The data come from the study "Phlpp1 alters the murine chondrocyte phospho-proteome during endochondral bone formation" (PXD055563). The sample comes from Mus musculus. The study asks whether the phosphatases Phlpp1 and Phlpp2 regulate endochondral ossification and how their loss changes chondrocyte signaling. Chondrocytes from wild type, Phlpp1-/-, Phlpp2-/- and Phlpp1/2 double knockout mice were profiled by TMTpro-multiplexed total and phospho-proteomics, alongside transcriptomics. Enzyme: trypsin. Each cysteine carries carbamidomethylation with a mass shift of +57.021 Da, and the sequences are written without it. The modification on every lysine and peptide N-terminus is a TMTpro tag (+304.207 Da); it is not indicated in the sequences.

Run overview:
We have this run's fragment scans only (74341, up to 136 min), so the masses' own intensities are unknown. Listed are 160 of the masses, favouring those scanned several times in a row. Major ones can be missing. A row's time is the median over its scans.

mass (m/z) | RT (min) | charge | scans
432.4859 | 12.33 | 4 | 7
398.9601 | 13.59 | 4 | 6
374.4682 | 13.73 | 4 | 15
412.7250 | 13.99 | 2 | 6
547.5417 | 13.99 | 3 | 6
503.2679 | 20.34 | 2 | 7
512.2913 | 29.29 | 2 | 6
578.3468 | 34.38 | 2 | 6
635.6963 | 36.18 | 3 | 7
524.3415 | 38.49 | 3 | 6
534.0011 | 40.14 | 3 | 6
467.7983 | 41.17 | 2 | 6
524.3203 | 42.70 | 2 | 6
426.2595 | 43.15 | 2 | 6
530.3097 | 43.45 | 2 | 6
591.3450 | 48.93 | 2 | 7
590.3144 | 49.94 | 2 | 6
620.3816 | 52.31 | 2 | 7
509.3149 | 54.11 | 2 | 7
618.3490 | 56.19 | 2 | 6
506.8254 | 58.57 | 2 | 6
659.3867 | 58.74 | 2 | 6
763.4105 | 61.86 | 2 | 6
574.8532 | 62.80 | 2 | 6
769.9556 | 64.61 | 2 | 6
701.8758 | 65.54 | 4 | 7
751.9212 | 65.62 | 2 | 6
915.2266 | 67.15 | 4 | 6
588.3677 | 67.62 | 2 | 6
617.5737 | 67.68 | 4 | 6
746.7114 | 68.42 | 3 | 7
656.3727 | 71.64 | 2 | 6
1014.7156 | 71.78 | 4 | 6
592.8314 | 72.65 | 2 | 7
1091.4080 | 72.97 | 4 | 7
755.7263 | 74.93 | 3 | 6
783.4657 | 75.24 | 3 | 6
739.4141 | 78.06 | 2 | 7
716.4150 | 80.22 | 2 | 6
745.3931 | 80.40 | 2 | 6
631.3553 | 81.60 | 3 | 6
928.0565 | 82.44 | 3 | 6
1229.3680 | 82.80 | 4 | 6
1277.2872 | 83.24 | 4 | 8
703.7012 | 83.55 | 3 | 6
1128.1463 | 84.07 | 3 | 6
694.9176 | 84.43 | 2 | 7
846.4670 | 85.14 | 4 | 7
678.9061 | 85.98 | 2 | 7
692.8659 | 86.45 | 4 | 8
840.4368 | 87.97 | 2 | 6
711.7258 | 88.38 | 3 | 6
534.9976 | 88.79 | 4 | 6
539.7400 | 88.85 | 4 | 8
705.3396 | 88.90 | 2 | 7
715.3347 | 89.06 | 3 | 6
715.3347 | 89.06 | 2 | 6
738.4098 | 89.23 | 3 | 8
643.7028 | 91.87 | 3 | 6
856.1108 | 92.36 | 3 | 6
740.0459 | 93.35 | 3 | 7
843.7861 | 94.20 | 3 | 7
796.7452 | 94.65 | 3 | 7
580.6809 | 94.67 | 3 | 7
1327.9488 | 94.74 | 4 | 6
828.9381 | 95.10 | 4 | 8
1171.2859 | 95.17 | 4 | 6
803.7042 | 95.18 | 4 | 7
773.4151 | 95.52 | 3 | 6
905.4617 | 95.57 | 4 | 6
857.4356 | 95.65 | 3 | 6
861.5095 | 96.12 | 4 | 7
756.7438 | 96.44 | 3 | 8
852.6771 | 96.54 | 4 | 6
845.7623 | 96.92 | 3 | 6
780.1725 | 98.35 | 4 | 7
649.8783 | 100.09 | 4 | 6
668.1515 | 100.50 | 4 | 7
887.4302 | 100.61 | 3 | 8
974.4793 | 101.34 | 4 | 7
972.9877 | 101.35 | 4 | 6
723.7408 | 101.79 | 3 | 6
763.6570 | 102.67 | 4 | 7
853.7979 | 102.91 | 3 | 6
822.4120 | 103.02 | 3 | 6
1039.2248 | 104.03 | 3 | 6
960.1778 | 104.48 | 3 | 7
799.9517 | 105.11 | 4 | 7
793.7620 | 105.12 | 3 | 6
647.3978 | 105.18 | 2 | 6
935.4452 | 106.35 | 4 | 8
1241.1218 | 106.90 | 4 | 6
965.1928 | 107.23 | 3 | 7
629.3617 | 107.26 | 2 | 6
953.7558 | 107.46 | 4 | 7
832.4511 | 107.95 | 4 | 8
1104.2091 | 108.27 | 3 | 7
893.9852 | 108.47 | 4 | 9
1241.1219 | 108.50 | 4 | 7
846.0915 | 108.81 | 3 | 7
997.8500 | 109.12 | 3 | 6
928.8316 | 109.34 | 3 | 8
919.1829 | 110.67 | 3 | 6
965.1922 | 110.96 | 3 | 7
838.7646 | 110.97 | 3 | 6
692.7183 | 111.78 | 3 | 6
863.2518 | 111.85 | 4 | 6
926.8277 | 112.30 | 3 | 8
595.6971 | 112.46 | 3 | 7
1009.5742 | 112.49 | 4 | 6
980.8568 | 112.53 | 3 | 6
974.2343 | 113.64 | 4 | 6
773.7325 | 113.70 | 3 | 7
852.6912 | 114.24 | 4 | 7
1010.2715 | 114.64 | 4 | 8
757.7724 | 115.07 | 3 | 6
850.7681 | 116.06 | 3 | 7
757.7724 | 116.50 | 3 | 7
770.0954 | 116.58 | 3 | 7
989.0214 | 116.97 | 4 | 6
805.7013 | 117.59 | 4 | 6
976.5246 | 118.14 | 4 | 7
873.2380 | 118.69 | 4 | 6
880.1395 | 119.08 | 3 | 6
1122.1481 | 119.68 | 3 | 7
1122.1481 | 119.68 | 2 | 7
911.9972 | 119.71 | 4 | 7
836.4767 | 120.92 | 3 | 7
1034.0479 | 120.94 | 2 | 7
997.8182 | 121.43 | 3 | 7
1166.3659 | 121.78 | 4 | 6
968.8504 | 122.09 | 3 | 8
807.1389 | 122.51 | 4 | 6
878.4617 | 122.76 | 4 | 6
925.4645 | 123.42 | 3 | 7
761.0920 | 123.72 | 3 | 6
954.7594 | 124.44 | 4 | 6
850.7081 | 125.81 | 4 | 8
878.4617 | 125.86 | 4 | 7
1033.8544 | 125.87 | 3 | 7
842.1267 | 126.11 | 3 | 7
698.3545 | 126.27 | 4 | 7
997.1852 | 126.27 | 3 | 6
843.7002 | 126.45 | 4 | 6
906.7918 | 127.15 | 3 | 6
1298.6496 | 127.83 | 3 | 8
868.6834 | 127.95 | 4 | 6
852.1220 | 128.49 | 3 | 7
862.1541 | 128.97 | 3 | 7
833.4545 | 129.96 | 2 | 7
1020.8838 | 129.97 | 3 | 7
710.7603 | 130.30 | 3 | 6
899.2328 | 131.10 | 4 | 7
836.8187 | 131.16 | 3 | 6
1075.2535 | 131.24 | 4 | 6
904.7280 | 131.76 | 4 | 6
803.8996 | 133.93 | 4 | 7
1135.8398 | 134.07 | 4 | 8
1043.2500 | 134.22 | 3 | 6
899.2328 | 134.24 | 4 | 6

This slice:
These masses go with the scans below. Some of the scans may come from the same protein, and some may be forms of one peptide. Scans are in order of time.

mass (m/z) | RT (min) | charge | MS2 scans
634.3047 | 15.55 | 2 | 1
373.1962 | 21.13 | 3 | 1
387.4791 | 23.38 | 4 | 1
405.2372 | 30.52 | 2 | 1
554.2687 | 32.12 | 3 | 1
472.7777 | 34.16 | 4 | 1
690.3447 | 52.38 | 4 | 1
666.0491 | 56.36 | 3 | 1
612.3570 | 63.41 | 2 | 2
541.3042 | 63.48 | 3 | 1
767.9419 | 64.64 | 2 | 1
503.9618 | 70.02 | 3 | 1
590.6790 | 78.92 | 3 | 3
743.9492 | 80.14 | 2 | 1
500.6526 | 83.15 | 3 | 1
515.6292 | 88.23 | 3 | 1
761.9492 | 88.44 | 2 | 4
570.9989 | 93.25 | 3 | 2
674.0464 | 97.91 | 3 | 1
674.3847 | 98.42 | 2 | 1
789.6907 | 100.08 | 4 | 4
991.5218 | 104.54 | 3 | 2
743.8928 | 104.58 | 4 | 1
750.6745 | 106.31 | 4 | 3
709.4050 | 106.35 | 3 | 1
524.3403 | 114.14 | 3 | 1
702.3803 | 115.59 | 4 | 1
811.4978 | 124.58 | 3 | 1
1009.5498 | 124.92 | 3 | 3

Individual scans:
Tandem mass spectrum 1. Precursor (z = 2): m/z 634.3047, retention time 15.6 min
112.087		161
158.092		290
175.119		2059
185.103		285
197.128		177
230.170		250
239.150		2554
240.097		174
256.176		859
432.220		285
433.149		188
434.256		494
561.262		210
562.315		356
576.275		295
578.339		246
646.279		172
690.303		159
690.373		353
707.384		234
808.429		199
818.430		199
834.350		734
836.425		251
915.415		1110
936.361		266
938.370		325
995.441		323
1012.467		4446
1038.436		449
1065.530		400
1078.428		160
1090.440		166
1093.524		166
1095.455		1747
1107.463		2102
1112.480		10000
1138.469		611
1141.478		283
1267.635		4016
Best hit: EQQQCDR
Certainty: 90%
Alternative assignments: -
From: Alpha-ketoglutarate-dependent dioxygenase alkB homolog 3 (Alkbh3, Q8K1E6)
Peak annotations: 112.087 Imm-R-NH3, 158.092 y1-NH3, 175.119 y1, 433.149 y3-NH3, 434.256 b1, 562.315 b2, 690.373 b3, 818.430 b4, 834.350 y6

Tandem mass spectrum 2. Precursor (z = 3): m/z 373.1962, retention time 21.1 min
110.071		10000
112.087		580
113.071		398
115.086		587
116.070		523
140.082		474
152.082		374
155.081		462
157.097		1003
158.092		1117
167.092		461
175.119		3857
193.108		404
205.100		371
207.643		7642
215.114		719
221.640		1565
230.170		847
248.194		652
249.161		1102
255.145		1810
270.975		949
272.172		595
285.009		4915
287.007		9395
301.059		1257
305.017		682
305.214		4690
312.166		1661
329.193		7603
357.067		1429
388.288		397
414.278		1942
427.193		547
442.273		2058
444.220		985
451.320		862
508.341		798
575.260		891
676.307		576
Best hit: HTMDGPR
Certainty: 99%
Alternative assignments: -
From: Heparan sulfate 2-O-sulfotransferase 1 (Hs2st1, Q8R3H7)
Peak annotations: 110.071 Imm-H, 112.087 Imm-R-NH3, 155.081 internal GP, 158.092 y1-NH3, 175.119 y1, 221.640 b1²⁺, 255.145 y2-NH3, 272.172 y2, 305.214 intact tag, 312.166 y3-NH3, 329.193 y3, 414.278 a1, 427.193 y4-NH3, 442.273 b1, 444.220 y4, 575.260 y5, 676.307 y6

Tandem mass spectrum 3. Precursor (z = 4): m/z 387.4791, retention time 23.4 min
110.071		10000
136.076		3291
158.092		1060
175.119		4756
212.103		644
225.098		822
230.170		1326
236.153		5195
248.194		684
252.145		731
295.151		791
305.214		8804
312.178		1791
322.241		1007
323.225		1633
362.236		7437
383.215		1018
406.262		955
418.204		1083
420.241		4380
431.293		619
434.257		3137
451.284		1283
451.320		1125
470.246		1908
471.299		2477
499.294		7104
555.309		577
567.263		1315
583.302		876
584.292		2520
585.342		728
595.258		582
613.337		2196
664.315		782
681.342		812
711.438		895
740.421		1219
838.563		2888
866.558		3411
Best hit: EKPNSAHR
Certainty: 99%
Alternative assignments: -
From: Protein diaphanous homolog 1 (Diaph1, O08808)
Peak annotations: 110.071 Imm-H, 158.092 y1-NH3, 175.119 y1, 295.151 y2-NH3, 305.214 intact tag, 312.178 y2, 383.215 y3, 406.262 a1, 434.257 b1, 470.246 y4, 567.263 y5-NH3, 584.292 y5, 664.315 y6-NH3, 681.342 y6, 838.563 a2, 866.558 b2

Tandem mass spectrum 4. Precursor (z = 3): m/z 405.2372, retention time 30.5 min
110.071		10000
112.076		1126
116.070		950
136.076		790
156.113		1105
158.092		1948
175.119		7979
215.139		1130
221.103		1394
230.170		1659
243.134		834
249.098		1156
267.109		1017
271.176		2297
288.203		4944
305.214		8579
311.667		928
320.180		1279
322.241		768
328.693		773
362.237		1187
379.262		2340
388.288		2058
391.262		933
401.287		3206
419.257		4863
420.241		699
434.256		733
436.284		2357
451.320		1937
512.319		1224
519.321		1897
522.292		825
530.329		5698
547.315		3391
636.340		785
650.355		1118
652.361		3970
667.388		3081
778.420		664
Best hit: NQHEIIR
Certainty: 99%
Alternative assignments: -
From: Protein diaphanous homolog 1 (Diaph1, O08808)
Peak annotations: 110.071 Imm-H, 158.092 y1-NH3, 175.119 y1, 215.139 internal EI-CO, 243.134 internal EI, 249.098 internal HE-H2O, 267.109 internal HE, 271.176 y2-NH3, 288.203 y2, 305.214 intact tag, 391.262 a1, 401.287 y3, 419.257 b1, 512.319 y4-H2O, 519.321 a2, 530.329 y4, 547.315 b2, 650.355 y5-NH3, 667.388 y5, 778.420 y6-NH3

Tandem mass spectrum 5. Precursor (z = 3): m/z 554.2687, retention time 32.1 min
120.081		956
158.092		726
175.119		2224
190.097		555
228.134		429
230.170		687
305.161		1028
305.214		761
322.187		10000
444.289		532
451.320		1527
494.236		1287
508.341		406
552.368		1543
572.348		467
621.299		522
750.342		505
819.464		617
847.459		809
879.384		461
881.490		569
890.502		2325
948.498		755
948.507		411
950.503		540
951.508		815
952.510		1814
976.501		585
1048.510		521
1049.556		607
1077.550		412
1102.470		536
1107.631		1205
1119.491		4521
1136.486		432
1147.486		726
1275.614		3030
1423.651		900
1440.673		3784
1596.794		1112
Best hit: RQEEETM(ox)DFR
Certainty: 99%
Alternative assignments: -
From: RAC-alpha serine/threonine-protein kinase (Akt1, P31750)
Peak annotations: 120.081 Imm-F, 158.092 y1-NH3, 175.119 y1, 305.161 y2-NH3, 305.214 intact tag, 322.187 y2, 572.348 b2-NH3, 621.299 y5-CH4SO, 750.342 y6-CH4SO, 819.464 a4, 847.459 b4, 879.384 y7-CH4SO, 948.507 a5, 976.501 b5, 1049.556 a6, 1077.550 b6, 1136.486 y9-CH4SO, 1275.614 b8-CH4SO

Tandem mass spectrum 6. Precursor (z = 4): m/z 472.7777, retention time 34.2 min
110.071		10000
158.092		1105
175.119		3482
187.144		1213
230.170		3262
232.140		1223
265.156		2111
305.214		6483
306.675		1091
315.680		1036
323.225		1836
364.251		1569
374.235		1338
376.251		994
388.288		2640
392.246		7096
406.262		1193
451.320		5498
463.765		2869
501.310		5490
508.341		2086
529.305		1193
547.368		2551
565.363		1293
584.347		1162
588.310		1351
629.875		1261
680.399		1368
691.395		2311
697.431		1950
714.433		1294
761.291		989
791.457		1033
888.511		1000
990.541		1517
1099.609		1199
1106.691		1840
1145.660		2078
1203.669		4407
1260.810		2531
Best hit: SHTITRPPENK
Certainty: 99%
Alternative assignments: -
From: Paternally-expressed gene 3 protein (Peg3, Q3URU2)
Peak annotations: 110.071 Imm-H, 265.156 b2²⁺, 305.214 intact tag, 306.675 b3-H2O²⁺, 315.680 b3²⁺, 364.251 a1, 392.246 b1, 451.320 y1, 501.310 a2, 529.305 b2, 565.363 y2, 629.875 y8²⁺, 680.399 y9²⁺, 791.457 y4, 888.511 y5, 1145.660 y7

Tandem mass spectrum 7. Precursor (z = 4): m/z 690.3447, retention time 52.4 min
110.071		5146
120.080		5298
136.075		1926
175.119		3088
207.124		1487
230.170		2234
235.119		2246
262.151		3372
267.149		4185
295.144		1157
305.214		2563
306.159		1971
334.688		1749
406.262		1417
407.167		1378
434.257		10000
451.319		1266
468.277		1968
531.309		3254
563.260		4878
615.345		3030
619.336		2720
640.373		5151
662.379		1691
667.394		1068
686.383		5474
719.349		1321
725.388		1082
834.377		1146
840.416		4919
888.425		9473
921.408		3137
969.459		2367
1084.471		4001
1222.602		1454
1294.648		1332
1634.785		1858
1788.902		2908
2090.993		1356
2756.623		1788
Best hit: EPHGDEPQDKEPLDQEMR
Certainty: 99%
Alternative assignments: -
From: Paternally-expressed gene 3 protein (Peg3, Q3URU2)
Peak annotations: 110.071 Imm-H, 175.119 y1, 207.124 internal PH-CO, 235.119 internal PH, 305.214 intact tag, 306.159 y2, 334.688 b3²⁺, 406.262 a1, 407.167 internal PHGD, 434.257 b1, 531.309 b2, 563.260 y4, 640.373 a3, 725.388 b4, 840.416 b5, 888.425 y7, 969.459 b6, 2090.993 y15

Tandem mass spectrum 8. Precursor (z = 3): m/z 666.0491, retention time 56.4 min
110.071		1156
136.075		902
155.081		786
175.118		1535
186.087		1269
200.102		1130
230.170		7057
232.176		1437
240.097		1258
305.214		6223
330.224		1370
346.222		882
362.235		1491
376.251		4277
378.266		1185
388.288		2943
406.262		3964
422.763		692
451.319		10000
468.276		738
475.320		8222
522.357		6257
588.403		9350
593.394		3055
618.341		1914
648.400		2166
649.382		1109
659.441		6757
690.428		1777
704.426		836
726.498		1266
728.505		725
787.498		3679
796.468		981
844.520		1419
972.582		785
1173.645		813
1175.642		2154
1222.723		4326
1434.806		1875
Best hit: AVLAQGQSSEQAAK
Certainty: 99%
Alternative assignments: -
From: Protein deacetylase HDAC6 (Hdac6, Q9Z2V5)
Peak annotations: 186.087 internal QG, 200.102 internal AQ, 305.214 intact tag, 376.251 b1, 451.319 y1, 475.320 b2, 522.357 y2, 588.403 b3, 593.394 y3, 659.441 b4, 704.426 y4-NH3, 787.498 b5, 844.520 b6, 972.582 b7

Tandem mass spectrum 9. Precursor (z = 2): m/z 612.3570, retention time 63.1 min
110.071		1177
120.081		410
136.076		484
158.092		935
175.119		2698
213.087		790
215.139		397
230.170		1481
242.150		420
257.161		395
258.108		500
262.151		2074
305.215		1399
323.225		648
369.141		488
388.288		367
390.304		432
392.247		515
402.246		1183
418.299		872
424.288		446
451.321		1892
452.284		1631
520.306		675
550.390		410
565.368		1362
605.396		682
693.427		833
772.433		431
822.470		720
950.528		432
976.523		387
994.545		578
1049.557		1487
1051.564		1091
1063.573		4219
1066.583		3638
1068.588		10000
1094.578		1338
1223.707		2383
Best hit: FIQEQVR
Certainty: 99%
Alternative assignments: -
From: Paternally-expressed gene 3 protein (Peg3, Q3URU2)
Peak annotations: 120.081 Imm-F, 158.092 y1-NH3, 175.119 y1, 257.161 y2-NH3, 305.215 intact tag, 402.246 y3, 424.288 a1, 452.284 b1, 565.368 b2, 693.427 b3, 772.433 y6, 822.470 b4, 950.528 b5, 1223.707 prec

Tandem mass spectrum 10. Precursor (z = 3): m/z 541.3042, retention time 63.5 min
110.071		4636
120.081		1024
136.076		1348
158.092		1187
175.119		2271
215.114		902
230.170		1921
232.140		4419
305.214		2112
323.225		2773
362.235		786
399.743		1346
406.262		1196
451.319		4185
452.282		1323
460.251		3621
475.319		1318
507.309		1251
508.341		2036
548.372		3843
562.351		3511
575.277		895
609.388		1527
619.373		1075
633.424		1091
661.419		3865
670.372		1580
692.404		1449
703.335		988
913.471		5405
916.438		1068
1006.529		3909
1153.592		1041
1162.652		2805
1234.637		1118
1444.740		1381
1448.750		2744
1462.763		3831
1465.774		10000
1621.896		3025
Best hit: FTRPLQDVEGR
Certainty: 99%
Alternative assignments: -
From: Obscurin-like protein 1 (Obsl1, D3YYU8)
Peak annotations: 120.081 Imm-F, 158.092 y1-NH3, 175.119 y1, 215.114 y2-NH3, 232.140 y2, 305.214 intact tag, 452.282 b1, 460.251 y4, 575.277 y5, 692.404 b3-NH3, 703.335 y6, 913.471 y8, 1153.592 y10-NH3, 1162.652 b7, 1621.896 prec

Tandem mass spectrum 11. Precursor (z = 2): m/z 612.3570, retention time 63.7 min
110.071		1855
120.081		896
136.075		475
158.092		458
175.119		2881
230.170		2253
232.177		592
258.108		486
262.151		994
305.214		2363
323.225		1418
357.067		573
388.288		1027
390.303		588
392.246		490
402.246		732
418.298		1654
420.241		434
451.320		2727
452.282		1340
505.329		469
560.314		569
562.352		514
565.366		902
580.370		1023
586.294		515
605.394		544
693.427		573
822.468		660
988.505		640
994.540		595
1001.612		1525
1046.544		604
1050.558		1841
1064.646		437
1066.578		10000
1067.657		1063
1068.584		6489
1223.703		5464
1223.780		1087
Same precursor as scan 9. The peaks in common include scan 9's b1, b2, b3, b4, y1 and y3.
Best hit: FIQEQVR
Certainty: 90%
Alternative assignments: -
From: Paternally-expressed gene 3 protein (Peg3, Q3URU2)
Peak annotations: 120.081 Imm-F, 158.092 y1-NH3, 175.119 y1, 305.214 intact tag, 402.246 y3, 452.282 b1, 565.366 b2, 693.427 b3, 822.468 b4, 1223.703 prec

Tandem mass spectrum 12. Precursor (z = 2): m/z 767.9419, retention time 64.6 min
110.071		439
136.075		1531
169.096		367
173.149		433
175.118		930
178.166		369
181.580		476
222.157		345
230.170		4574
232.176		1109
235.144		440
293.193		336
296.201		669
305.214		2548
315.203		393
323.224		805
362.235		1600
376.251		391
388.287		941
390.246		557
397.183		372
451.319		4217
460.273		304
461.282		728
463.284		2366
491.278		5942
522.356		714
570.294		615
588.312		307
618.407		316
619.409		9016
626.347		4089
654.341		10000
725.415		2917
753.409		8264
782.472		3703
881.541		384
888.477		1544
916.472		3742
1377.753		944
Best hit: GEYVYPAK
Certainty: 99%
Alternative assignments: -
From: Putative helicase MOV-10 (Mov10, P23249)
Peak annotations: 136.075 Imm-Y, 169.096 internal PA, 305.214 intact tag, 362.235 b1, 451.319 y1, 463.284 a2, 491.278 b2, 522.356 y2, 619.409 y3, 626.347 a3, 654.341 b3, 725.415 a4, 753.409 b4, 782.472 y4, 881.541 y5, 888.477 a5, 916.472 b5

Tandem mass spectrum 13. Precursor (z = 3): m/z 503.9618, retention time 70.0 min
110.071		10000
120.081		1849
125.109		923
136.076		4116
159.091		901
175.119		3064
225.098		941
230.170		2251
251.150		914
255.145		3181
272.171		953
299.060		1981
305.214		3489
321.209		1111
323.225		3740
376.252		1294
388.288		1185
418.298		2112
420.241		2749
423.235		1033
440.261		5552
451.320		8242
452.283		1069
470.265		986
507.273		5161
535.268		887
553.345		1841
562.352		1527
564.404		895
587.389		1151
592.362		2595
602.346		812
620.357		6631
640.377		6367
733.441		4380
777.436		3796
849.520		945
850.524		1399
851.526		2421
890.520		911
Best hit: DSIIHSLPAPR
Certainty: 99%
Alternative assignments: -
From: Paternally-expressed gene 3 protein (Peg3, Q3URU2)
Peak annotations: 110.071 Imm-H, 175.119 y1, 225.098 internal HS, 251.150 internal IH, 255.145 y2-NH3, 272.171 y2, 305.214 intact tag, 420.241 b1, 423.235 y4-NH3, 440.261 y4, 470.265 b6-H2O²⁺, 507.273 b2, 553.345 y5, 592.362 a3, 602.346 b3-H2O, 620.357 b3, 640.377 y6, 733.441 b4, 777.436 y7, 890.520 y8

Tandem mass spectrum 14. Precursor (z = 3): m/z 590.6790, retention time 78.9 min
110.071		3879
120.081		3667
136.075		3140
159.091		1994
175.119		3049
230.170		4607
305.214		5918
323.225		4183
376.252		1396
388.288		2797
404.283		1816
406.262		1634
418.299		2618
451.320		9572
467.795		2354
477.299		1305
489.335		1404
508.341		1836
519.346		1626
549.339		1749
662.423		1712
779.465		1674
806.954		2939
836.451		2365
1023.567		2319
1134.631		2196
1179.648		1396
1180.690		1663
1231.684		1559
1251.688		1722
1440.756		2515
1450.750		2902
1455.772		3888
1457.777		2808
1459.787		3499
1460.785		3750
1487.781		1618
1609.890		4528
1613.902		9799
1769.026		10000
Best hit: TLAMDVMKPR
Certainty: 70%
Alternative assignments: TITEEIRDGK, 10%; another sequence or form, 20%
From: H(+)/Cl(-) exchange transporter 5 (Clcn5, Q9WVD4), if the peptide is right
Peak annotations, taking the likeliest candidate: 175.119 y1, 305.214 intact tag, 406.262 b1, 467.795 y5²⁺, 519.346 b2, 836.451 b5, 1251.688 y8

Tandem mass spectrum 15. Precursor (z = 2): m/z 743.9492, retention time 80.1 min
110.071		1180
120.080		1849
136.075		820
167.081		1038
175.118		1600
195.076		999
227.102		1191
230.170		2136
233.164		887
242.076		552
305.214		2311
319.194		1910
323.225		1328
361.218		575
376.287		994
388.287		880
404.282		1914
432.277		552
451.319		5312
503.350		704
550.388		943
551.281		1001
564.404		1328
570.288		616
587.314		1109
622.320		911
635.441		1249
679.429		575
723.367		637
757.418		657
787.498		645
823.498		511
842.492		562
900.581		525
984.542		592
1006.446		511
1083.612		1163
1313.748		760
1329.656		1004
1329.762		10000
Best hit: VVVQGIPEVSR
Certainty: 99%
Alternative assignments: -
From: DNA-directed RNA polymerase subunit (Polr3a, B2RXC6)
Peak annotations: 175.118 y1, 305.214 intact tag, 361.218 y3, 376.287 a1, 404.282 b1, 503.350 b2, 570.288 y5-NH3, 587.314 y5, 757.418 y7, 787.498 b5, 900.581 b6, 984.542 y9, 1083.612 y10

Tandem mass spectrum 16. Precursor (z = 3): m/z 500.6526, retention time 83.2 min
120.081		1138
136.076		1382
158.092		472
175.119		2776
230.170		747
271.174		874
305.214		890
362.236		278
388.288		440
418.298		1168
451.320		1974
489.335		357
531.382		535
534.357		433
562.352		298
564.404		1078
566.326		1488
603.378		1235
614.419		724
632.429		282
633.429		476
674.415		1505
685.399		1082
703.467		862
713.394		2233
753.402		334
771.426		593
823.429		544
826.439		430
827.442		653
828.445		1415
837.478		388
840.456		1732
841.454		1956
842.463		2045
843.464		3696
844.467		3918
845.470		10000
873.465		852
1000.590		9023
Best hit: IANAYVIK
Certainty: 90%
Alternative assignments: -
From: Regulator of microtubule dynamics protein 1 (Rmdn1, Q9DCV4)
Peak annotations: 136.076 Imm-Y, 305.214 intact tag, 418.298 b1, 451.320 y1, 489.335 b2, 564.404 y2, 603.378 b3, 674.415 b4, 837.478 b5

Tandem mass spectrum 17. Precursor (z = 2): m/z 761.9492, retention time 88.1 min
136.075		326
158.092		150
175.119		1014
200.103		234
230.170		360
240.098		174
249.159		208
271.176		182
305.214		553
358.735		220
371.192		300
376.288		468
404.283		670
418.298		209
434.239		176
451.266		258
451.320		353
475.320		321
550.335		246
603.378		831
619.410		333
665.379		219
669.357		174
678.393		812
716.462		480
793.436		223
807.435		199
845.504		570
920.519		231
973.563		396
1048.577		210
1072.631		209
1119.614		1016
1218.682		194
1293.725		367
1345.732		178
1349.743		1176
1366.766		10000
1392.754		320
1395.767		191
Best hit: VAQLEQVYIR
Certainty: 99%
Alternative assignments: -
From: Small nuclear ribonucleoprotein Sm D3 (Snrpd3, P62320)
Peak annotations: 136.075 Imm-Y, 158.092 y1-NH3, 175.119 y1, 271.176 y2-NH3, 305.214 intact tag, 371.192 internal QLE, 376.288 a1, 404.283 b1, 434.239 y3-NH3, 451.266 y3, 475.320 b2, 550.335 y4, 603.378 b3, 678.393 y5, 716.462 b4, 807.435 y6, 845.504 b5, 920.519 y7, 973.563 b6, 1048.577 y8, 1072.631 b7, 1119.614 y9

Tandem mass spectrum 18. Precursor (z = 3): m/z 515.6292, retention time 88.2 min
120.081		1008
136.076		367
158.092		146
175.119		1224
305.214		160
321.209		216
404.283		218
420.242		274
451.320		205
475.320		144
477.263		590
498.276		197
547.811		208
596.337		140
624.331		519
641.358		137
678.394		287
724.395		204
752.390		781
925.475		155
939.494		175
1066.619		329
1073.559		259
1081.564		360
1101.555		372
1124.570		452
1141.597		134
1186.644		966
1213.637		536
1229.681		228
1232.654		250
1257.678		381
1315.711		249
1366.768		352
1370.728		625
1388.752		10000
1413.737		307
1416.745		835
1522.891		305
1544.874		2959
Best hit: VAQLEQVYIR plus a sodium ion in place of a proton (+21.982 Da), site not determined
Certainty: 40%
Alternative assignments: another sequence or form, 60%
From: Small nuclear ribonucleoprotein Sm D3 (Snrpd3, P62320), if the peptide is right
Peak annotations: 136.076 Imm-Y, 158.092 y1-NH3, 175.119 y1, 305.214 intact tag, 404.283 b1, 475.320 b2, 678.394 y5, 925.475 y7-NH3, 1124.570 y9-NH3, 1141.597 y9, 1229.681 a8, 1257.678 b8, 1544.874 prec

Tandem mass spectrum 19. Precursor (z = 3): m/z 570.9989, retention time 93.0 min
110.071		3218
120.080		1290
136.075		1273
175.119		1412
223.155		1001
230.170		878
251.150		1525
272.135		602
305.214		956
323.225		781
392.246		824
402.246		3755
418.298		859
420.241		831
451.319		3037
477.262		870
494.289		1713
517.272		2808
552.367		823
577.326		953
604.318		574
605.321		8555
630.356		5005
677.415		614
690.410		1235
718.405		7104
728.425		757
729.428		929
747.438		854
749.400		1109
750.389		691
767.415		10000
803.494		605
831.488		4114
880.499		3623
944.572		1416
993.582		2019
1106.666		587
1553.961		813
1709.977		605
Best hit: DGQLLIHLDLNR
Certainty: 99%
Alternative assignments: -
From: Putative helicase MOV-10 (Mov10, P23249)
Peak annotations: 110.071 Imm-H, 175.119 y1, 223.155 internal IH-CO, 251.150 internal IH, 272.135 y2-NH3, 305.214 intact tag, 392.246 a1, 402.246 y3, 420.241 b1, 477.262 b2, 517.272 y4, 577.326 a3, 605.321 b3, 630.356 y5, 690.410 a4, 718.405 b4, 749.400 y6-H2O, 750.389 y6-NH3, 767.415 y6, 803.494 a5, 831.488 b5, 880.499 y7, 944.572 b6, 993.582 y8, 1106.666 y9

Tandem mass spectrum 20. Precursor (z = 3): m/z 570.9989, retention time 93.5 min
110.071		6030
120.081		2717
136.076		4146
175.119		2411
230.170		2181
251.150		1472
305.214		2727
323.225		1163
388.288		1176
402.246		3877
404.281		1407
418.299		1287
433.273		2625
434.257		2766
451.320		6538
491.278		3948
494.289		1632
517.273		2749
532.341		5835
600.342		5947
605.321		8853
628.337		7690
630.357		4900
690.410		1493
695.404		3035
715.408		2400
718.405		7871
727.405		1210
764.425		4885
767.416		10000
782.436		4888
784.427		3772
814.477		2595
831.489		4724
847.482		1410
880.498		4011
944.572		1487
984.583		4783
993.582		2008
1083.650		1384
Same precursor as scan 19. Shared peaks include that scan's b6, y1, y3, y4, y5, y6, y7 and y8.
Best hit: DGQLLIHLDLNR
Certainty: 99%
Alternative assignments: -
From: Putative helicase MOV-10 (Mov10, P23249)
Peak annotations: 110.071 Imm-H, 175.119 y1, 251.150 internal IH, 305.214 intact tag, 402.246 y3, 517.273 y4, 605.321 b3, 630.357 y5, 690.410 a4, 718.405 b4, 767.416 y6, 831.489 b5, 880.498 y7, 944.572 b6, 993.582 y8

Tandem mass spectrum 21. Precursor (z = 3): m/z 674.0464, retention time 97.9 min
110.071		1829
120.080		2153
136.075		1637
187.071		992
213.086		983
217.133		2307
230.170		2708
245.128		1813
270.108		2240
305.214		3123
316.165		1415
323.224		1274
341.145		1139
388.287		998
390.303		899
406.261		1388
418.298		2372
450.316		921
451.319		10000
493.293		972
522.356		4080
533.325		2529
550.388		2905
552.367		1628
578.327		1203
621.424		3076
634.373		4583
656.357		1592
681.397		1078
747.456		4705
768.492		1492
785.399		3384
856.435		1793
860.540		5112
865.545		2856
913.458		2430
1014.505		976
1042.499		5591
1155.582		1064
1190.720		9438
Best hit: TSYEAGELPFAVK
Certainty: 99%
Alternative assignments: -
From: Stonin-1 (Ston1, Q8CDJ8)
Peak annotations: 120.080 Imm-F, 136.075 Imm-Y, 187.071 internal GE, 217.133 internal PF-CO, 245.128 internal PF, 305.214 intact tag, 316.165 internal PFA, 406.261 b1, 451.319 y1, 493.293 b2, 550.388 y2, 621.424 y3, 656.357 b3, 768.492 y4, 785.399 b4, 856.435 b5, 865.545 y5, 913.458 b6, 1014.505 a7, 1042.499 b7, 1155.582 b8

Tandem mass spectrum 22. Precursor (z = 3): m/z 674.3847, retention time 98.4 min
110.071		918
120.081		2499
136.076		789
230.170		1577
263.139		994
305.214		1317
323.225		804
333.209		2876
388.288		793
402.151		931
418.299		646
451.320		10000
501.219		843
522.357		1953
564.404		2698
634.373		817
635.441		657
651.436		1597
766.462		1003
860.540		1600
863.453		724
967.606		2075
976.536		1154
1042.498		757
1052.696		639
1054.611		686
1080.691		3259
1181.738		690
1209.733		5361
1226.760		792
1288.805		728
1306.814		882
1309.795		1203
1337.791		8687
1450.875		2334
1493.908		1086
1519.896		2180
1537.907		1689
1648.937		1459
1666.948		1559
Best hit: TSYEAGELPFAVK picked at isotope +1
Certainty: 25%
Alternative assignments: another sequence or form, 75%
From: Stonin-1 (Ston1, Q8CDJ8), if the peptide is right
Peak annotations: 120.081 Imm-F, 136.076 Imm-Y, 305.214 intact tag, 451.320 y1, 1042.498 b7

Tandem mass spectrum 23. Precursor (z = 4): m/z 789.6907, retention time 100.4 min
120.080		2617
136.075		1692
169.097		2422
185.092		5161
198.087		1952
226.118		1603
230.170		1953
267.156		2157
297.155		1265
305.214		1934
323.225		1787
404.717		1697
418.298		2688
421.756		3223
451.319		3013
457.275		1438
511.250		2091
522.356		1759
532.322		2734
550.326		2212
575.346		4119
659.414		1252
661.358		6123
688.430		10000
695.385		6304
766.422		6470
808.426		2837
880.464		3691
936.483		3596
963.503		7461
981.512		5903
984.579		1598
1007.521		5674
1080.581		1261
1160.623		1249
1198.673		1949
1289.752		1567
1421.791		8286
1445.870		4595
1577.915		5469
Best hit: NN(deam)ETSVIHSLPFGELLAGHRRAK
Certainty: 40%
Alternative assignments: N(deam)NETSVIHSLPFGELLAGHRRAK, 15%; NNETSVIHSLPFGELLAGHRRAK picked at isotope +1, 5%; another sequence or form, 40%
From: Paternally-expressed gene 3 protein (Peg3, Q3URU2), if the peptide is right
Peak annotations, taking the likeliest candidate: 120.080 Imm-F, 305.214 intact tag, 451.319 y1, 522.356 y2, 963.503 b15-H2O²⁺

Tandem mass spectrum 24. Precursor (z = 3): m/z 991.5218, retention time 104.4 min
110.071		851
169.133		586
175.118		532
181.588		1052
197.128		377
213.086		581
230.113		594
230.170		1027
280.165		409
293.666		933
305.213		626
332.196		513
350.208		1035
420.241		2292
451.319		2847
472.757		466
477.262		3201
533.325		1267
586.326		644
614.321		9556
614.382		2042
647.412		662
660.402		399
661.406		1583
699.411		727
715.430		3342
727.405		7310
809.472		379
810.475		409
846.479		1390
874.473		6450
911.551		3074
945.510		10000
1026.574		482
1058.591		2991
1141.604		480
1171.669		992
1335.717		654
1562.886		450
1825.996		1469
Best hit: GDHLFALLSSETQQDDPVTYK
Certainty: 98%
Alternative assignments: -
From: Putative helicase MOV-10 (Mov10, P23249)
Peak annotations: 110.071 Imm-H, 169.133 internal PV-CO, 197.128 internal PV, 213.086 internal DP, 230.113 internal TQ, 305.213 intact tag, 332.196 internal LFA, 451.319 y1, 477.262 b2, 586.326 a3, 614.321 b3, 614.382 y2, 699.411 a4, 715.430 y3, 727.405 b4, 846.479 a5, 874.473 b5, 911.551 y5, 945.510 b6, 1026.574 y6, 1058.591 b7, 1141.604 y7, 1171.669 b8

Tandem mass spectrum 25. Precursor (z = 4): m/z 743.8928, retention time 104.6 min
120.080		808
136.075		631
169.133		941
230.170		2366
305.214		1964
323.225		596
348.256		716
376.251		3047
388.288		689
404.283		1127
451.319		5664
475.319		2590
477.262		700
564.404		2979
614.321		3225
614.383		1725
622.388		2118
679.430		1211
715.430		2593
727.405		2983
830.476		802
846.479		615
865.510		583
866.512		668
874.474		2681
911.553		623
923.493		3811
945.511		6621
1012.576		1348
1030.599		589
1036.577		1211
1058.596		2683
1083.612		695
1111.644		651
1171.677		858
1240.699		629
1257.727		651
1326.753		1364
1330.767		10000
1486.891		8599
The same neutral mass as scan 24, in a different charge state and at about the same time. The peaks in common include scan 24's b5, b6, b7, b8, y1, y2, y3 and y5.
Best hit: GDHLFALLSSETQQDDPVTYK
Certainty: 99%
Alternative assignments: -
From: Putative helicase MOV-10 (Mov10, P23249)
Peak annotations: 120.080 Imm-F, 136.075 Imm-Y, 305.214 intact tag, 451.319 y1, 477.262 b2, 614.321 b3, 614.383 y2, 715.430 y3, 727.405 b4, 846.479 a5, 874.474 b5, 911.553 y5, 945.511 b6, 1030.599 a7, 1058.596 b7, 1171.677 b8, 1240.699 b9-H2O

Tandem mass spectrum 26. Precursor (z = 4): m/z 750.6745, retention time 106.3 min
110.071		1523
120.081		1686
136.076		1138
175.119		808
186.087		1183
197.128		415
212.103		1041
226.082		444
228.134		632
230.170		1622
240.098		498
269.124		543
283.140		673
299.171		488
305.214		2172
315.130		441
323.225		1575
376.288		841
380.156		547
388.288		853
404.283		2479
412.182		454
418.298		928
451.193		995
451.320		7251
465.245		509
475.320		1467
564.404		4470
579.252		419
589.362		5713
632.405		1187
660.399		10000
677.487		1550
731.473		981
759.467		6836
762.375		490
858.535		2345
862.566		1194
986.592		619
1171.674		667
Best hit: VANAVVQNAEQGPNAEQLGQLLK
Certainty: 99%
Alternative assignments: -
From: Serine/threonine-protein phosphatase 6 regulatory subunit 1 (Ppp6r1, Q7TSI3)
Peak annotations: 186.087 internal AN, 212.103 internal PN, 228.134 internal VQ, 269.124 internal GPN, 283.140 internal QGP, 299.171 internal QLG, 305.214 intact tag, 315.130 internal NAE, 376.288 a1, 404.283 b1, 412.182 internal EQGP, 451.320 y1, 475.320 b2, 564.404 y2, 589.362 b3, 632.405 a4, 660.399 b4, 677.487 y3, 731.473 a5, 759.467 b5, 858.535 b6, 862.566 y5, 986.592 b7, 1171.674 b9

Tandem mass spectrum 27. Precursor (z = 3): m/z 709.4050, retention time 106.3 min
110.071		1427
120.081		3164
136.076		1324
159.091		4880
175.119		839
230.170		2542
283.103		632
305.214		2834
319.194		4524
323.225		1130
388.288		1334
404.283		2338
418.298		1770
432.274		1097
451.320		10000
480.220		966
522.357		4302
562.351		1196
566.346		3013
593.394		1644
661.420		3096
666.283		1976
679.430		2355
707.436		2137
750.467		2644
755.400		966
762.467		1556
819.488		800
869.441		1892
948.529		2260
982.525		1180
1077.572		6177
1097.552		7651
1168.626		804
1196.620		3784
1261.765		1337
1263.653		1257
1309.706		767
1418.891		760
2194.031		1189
Best hit: LSGVTGEEWIALDK
Certainty: 99%
Alternative assignments: -
From: tRNA (guanosine(18)-2'-O)-methyltransferase TARBP1 (Tarbp1, E9Q368)
Peak annotations: 159.091 Imm-W, 305.214 intact tag, 418.298 b1, 432.274 y5²⁺, 451.320 y1, 562.351 b3, 566.346 y2, 661.420 b4, 679.430 y3, 750.467 y4, 762.467 b5, 819.488 b6, 948.529 b7, 1077.572 b8, 1263.653 b9

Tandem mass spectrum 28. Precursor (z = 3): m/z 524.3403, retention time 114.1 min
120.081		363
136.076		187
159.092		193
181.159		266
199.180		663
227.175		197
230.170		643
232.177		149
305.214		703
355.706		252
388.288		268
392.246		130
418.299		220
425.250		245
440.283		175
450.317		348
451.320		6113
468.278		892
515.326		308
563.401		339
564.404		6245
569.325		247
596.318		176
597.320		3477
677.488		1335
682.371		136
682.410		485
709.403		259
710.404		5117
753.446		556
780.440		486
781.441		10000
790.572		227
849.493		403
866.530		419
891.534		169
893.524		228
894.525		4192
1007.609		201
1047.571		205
Best hit: YELALILK
Certainty: 99%
Alternative assignments: -
From: Small ribosomal subunit protein bS6m (Mrps6, P58064)
Peak annotations: 136.076 Imm-Y, 199.180 internal LI-CO, 227.175 internal LI, 305.214 intact tag, 440.283 a1, 451.320 y1, 468.278 b1, 564.404 y2, 569.325 a2, 597.320 b2, 677.488 y3, 682.410 a3, 710.404 b3, 753.446 a4, 781.441 b4, 790.572 y4, 866.530 a5, 894.525 b5, 1007.609 b6

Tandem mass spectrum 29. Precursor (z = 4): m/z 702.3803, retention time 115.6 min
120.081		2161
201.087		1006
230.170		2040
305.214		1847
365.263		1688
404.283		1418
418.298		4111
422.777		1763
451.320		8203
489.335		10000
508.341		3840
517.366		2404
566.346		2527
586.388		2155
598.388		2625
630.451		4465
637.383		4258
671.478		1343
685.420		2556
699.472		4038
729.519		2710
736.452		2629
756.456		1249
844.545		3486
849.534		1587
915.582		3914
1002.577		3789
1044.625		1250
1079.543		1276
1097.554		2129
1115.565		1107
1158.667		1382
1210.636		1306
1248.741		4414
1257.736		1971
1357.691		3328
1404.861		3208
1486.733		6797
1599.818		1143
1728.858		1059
Best hit: VHEENTTIEELEALGESLGK
Certainty: 90%
Alternative assignments: -
From: Pre-mRNA-splicing factor 18 (Prpf18, Q8BM39)
Peak annotations: 305.214 intact tag, 404.283 b1, 451.320 y1, 508.341 y2, 1097.554 b7-H2O, 1115.565 b7, 1210.636 b8-H2O, 1357.691 b9, 1486.733 b10, 1599.818 b11, 1728.858 b12
Likely interfering peptide: VIIVDAENVLVADK (3+, m/z 702.76): 517.366 b2, 566.346 y2, 630.451 b3, 637.383 y3, 729.519 b4, 736.452 y4, 844.545 b5, 849.534 y5, 915.582 b6, 1044.625 b7, 1158.667 b8, 1257.736 b9

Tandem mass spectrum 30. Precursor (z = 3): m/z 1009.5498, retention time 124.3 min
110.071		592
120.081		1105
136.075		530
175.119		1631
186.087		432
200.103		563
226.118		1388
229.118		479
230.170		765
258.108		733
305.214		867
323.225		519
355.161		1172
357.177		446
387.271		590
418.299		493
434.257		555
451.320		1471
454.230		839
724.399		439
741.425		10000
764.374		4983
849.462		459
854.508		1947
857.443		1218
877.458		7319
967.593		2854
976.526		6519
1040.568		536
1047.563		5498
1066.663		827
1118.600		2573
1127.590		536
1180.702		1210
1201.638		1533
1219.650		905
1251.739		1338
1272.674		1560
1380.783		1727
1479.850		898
Best hit: EGGSEIVAATAQEVEANVLIPQEVLR
Certainty: 99%
Alternative assignments: -
From: Paternally-expressed gene 3 protein (Peg3, Q3URU2)
Peak annotations: 175.119 y1, 186.087 internal AN, 200.103 internal AQ, 226.118 internal PQ, 229.118 internal EV, 258.108 internal QE, 305.214 intact tag, 355.161 internal PQE, 357.177 internal QEV, 387.271 y3, 434.257 b1, 454.230 internal PQEV, 724.399 y6-NH3, 741.425 y6, 764.374 b5, 849.462 a6, 854.508 y7, 877.458 b6, 967.593 y8, 976.526 b7, 1047.563 b8, 1066.663 y9, 1118.600 b9, 1180.702 y10, 1201.638 b10-H2O, 1219.650 b10, 1251.739 y11, 1272.674 b11-H2O, 1380.783 y12, 1479.850 y13

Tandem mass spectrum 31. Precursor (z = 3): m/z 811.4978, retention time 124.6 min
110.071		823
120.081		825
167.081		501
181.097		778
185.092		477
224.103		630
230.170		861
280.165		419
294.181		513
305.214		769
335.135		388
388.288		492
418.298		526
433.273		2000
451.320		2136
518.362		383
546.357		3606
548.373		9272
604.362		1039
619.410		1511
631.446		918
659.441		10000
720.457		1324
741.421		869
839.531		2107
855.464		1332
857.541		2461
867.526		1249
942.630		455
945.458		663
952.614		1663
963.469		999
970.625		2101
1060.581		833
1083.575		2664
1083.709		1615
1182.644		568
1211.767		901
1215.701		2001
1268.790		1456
Best hit: QLLPTLLQGPSIFTAPK
Certainty: 99%
Alternative assignments: -
From: Putative helicase MOV-10 (Mov10, P23249)
Peak annotations: 120.081 Imm-F, 167.081 internal PS-H2O, 185.092 internal PS, 305.214 intact tag, 433.273 b1, 451.320 y1, 518.362 a2, 546.357 b2, 548.373 y2, 619.410 y3, 631.446 a3, 659.441 b3, 720.457 y4, 839.531 b5-H2O, 857.541 b5, 867.526 y5, 942.630 a6, 952.614 b6-H2O, 970.625 b6, 1083.709 b7, 1211.767 b8, 1268.790 b9

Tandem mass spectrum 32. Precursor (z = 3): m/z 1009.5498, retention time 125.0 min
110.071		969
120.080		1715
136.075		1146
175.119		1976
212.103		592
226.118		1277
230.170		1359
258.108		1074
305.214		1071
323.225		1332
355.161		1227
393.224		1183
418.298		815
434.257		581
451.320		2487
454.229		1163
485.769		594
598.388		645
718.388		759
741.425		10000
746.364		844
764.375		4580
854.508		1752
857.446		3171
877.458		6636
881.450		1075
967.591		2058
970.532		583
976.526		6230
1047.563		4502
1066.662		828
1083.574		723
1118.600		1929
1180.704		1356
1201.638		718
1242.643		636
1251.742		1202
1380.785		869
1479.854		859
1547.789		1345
Same precursor as scan 30. The peaks in common include that scan's y6, y7, y8, y9, y10, y11, y12 and y13.
Best hit: EGGSEIVAATAQEVEANVLIPQEVLR
Certainty: 99%
Alternative assignments: -
From: Paternally-expressed gene 3 protein (Peg3, Q3URU2)
Peak annotations: 175.119 y1, 226.118 internal PQ, 258.108 internal QE, 305.214 intact tag, 355.161 internal PQE, 434.257 b1, 454.229 internal PQEV, 741.425 y6, 746.364 b5-H2O, 764.375 b5, 854.508 y7, 877.458 b6, 967.591 y8, 976.526 b7, 1047.563 b8, 1066.662 y9, 1118.600 b9, 1180.704 y10, 1201.638 b10-H2O, 1251.742 y11, 1380.785 y12, 1479.854 y13, 1547.789 b13

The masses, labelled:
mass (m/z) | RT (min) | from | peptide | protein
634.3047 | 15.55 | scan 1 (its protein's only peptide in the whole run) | EQQQCDR | Alkbh3 (rests on one peptide)
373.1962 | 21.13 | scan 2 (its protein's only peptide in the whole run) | HTMDGPR | Hs2st1 (rests on one peptide)
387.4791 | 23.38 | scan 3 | EKPNSAHR | Diaph1
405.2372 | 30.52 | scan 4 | NQHEIIR | Diaph1
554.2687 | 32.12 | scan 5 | RQEEETM(ox)DFR | Akt1
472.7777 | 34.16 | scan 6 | SHTITRPPENK | Peg3
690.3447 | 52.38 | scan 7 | EPHGDEPQDKEPLDQEMR | Peg3
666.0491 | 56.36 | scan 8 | AVLAQGQSSEQAAK | Hdac6
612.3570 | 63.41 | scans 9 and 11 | FIQEQVR | Peg3
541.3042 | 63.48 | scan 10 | FTRPLQDVEGR | Obsl1
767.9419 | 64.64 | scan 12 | GEYVYPAK | Mov10
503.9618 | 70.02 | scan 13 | DSIIHSLPAPR | Peg3
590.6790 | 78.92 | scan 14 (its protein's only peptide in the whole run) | TLAMDVMKPR (uncertain) | Clcn5, if the peptide is right (rests on one peptide)
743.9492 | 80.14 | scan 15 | VVVQGIPEVSR | Polr3a
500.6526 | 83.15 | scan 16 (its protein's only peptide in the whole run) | IANAYVIK | Rmdn1 (rests on one peptide)
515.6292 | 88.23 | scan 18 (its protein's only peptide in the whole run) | VAQLEQVYIR plus a sodium ion in place of a proton (+21.982 Da), site not determined (only a guess) | Snrpd3, if the peptide is right (rests on one peptide)
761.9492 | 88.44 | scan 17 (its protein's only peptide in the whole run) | VAQLEQVYIR | Snrpd3 (rests on one peptide)
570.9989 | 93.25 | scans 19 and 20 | DGQLLIHLDLNR | Mov10
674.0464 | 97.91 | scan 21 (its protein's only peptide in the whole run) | TSYEAGELPFAVK | Ston1 (rests on one peptide)
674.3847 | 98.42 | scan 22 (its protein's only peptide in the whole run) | TSYEAGELPFAVK picked at isotope +1 (only a guess) | Ston1, if the peptide is right (rests on one peptide)
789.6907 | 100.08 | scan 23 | NN(deam)ETSVIHSLPFGELLAGHRRAK (only a guess) | Peg3, if the peptide is right
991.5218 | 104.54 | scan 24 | GDHLFALLSSETQQDDPVTYK | Mov10
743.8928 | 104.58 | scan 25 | GDHLFALLSSETQQDDPVTYK | Mov10
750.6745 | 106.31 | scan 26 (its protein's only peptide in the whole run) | VANAVVQNAEQGPNAEQLGQLLK | Ppp6r1 (rests on one peptide)
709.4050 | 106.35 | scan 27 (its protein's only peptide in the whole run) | LSGVTGEEWIALDK | Tarbp1 (rests on one peptide)
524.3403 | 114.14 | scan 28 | YELALILK | Mrps6
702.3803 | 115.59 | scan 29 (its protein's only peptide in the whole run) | VHEENTTIEELEALGESLGK | Prpf18 (rests on one peptide)
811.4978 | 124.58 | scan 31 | QLLPTLLQGPSIFTAPK | Mov10
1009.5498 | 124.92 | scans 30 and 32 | EGGSEIVAATAQEVEANVLIPQEVLR | Peg3

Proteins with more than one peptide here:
- Scans 3 and 4: 2 peptides of Protein diaphanous homolog 1 (Diaph1, O08808). These scans cover residues 53-60 and 204-210 of its 1255 residues.
- Scans 6, 7, 9, 11, 13, 30 and 32: 5 peptides of Paternally-expressed gene 3 protein (Peg3, Q3URU2). These scans cover residues 620-630, 718-728, 905-911, 966-983 and 1343-1368 of its 1571 residues. Scan 23 may belong here too.
- Scans 12, 19, 20, 24, 25 and 31: 4 peptides of Putative helicase MOV-10 (Mov10, P23249). These scans cover residues 136-147, 303-319, 395-415 and 604-611 of its 1004 residues.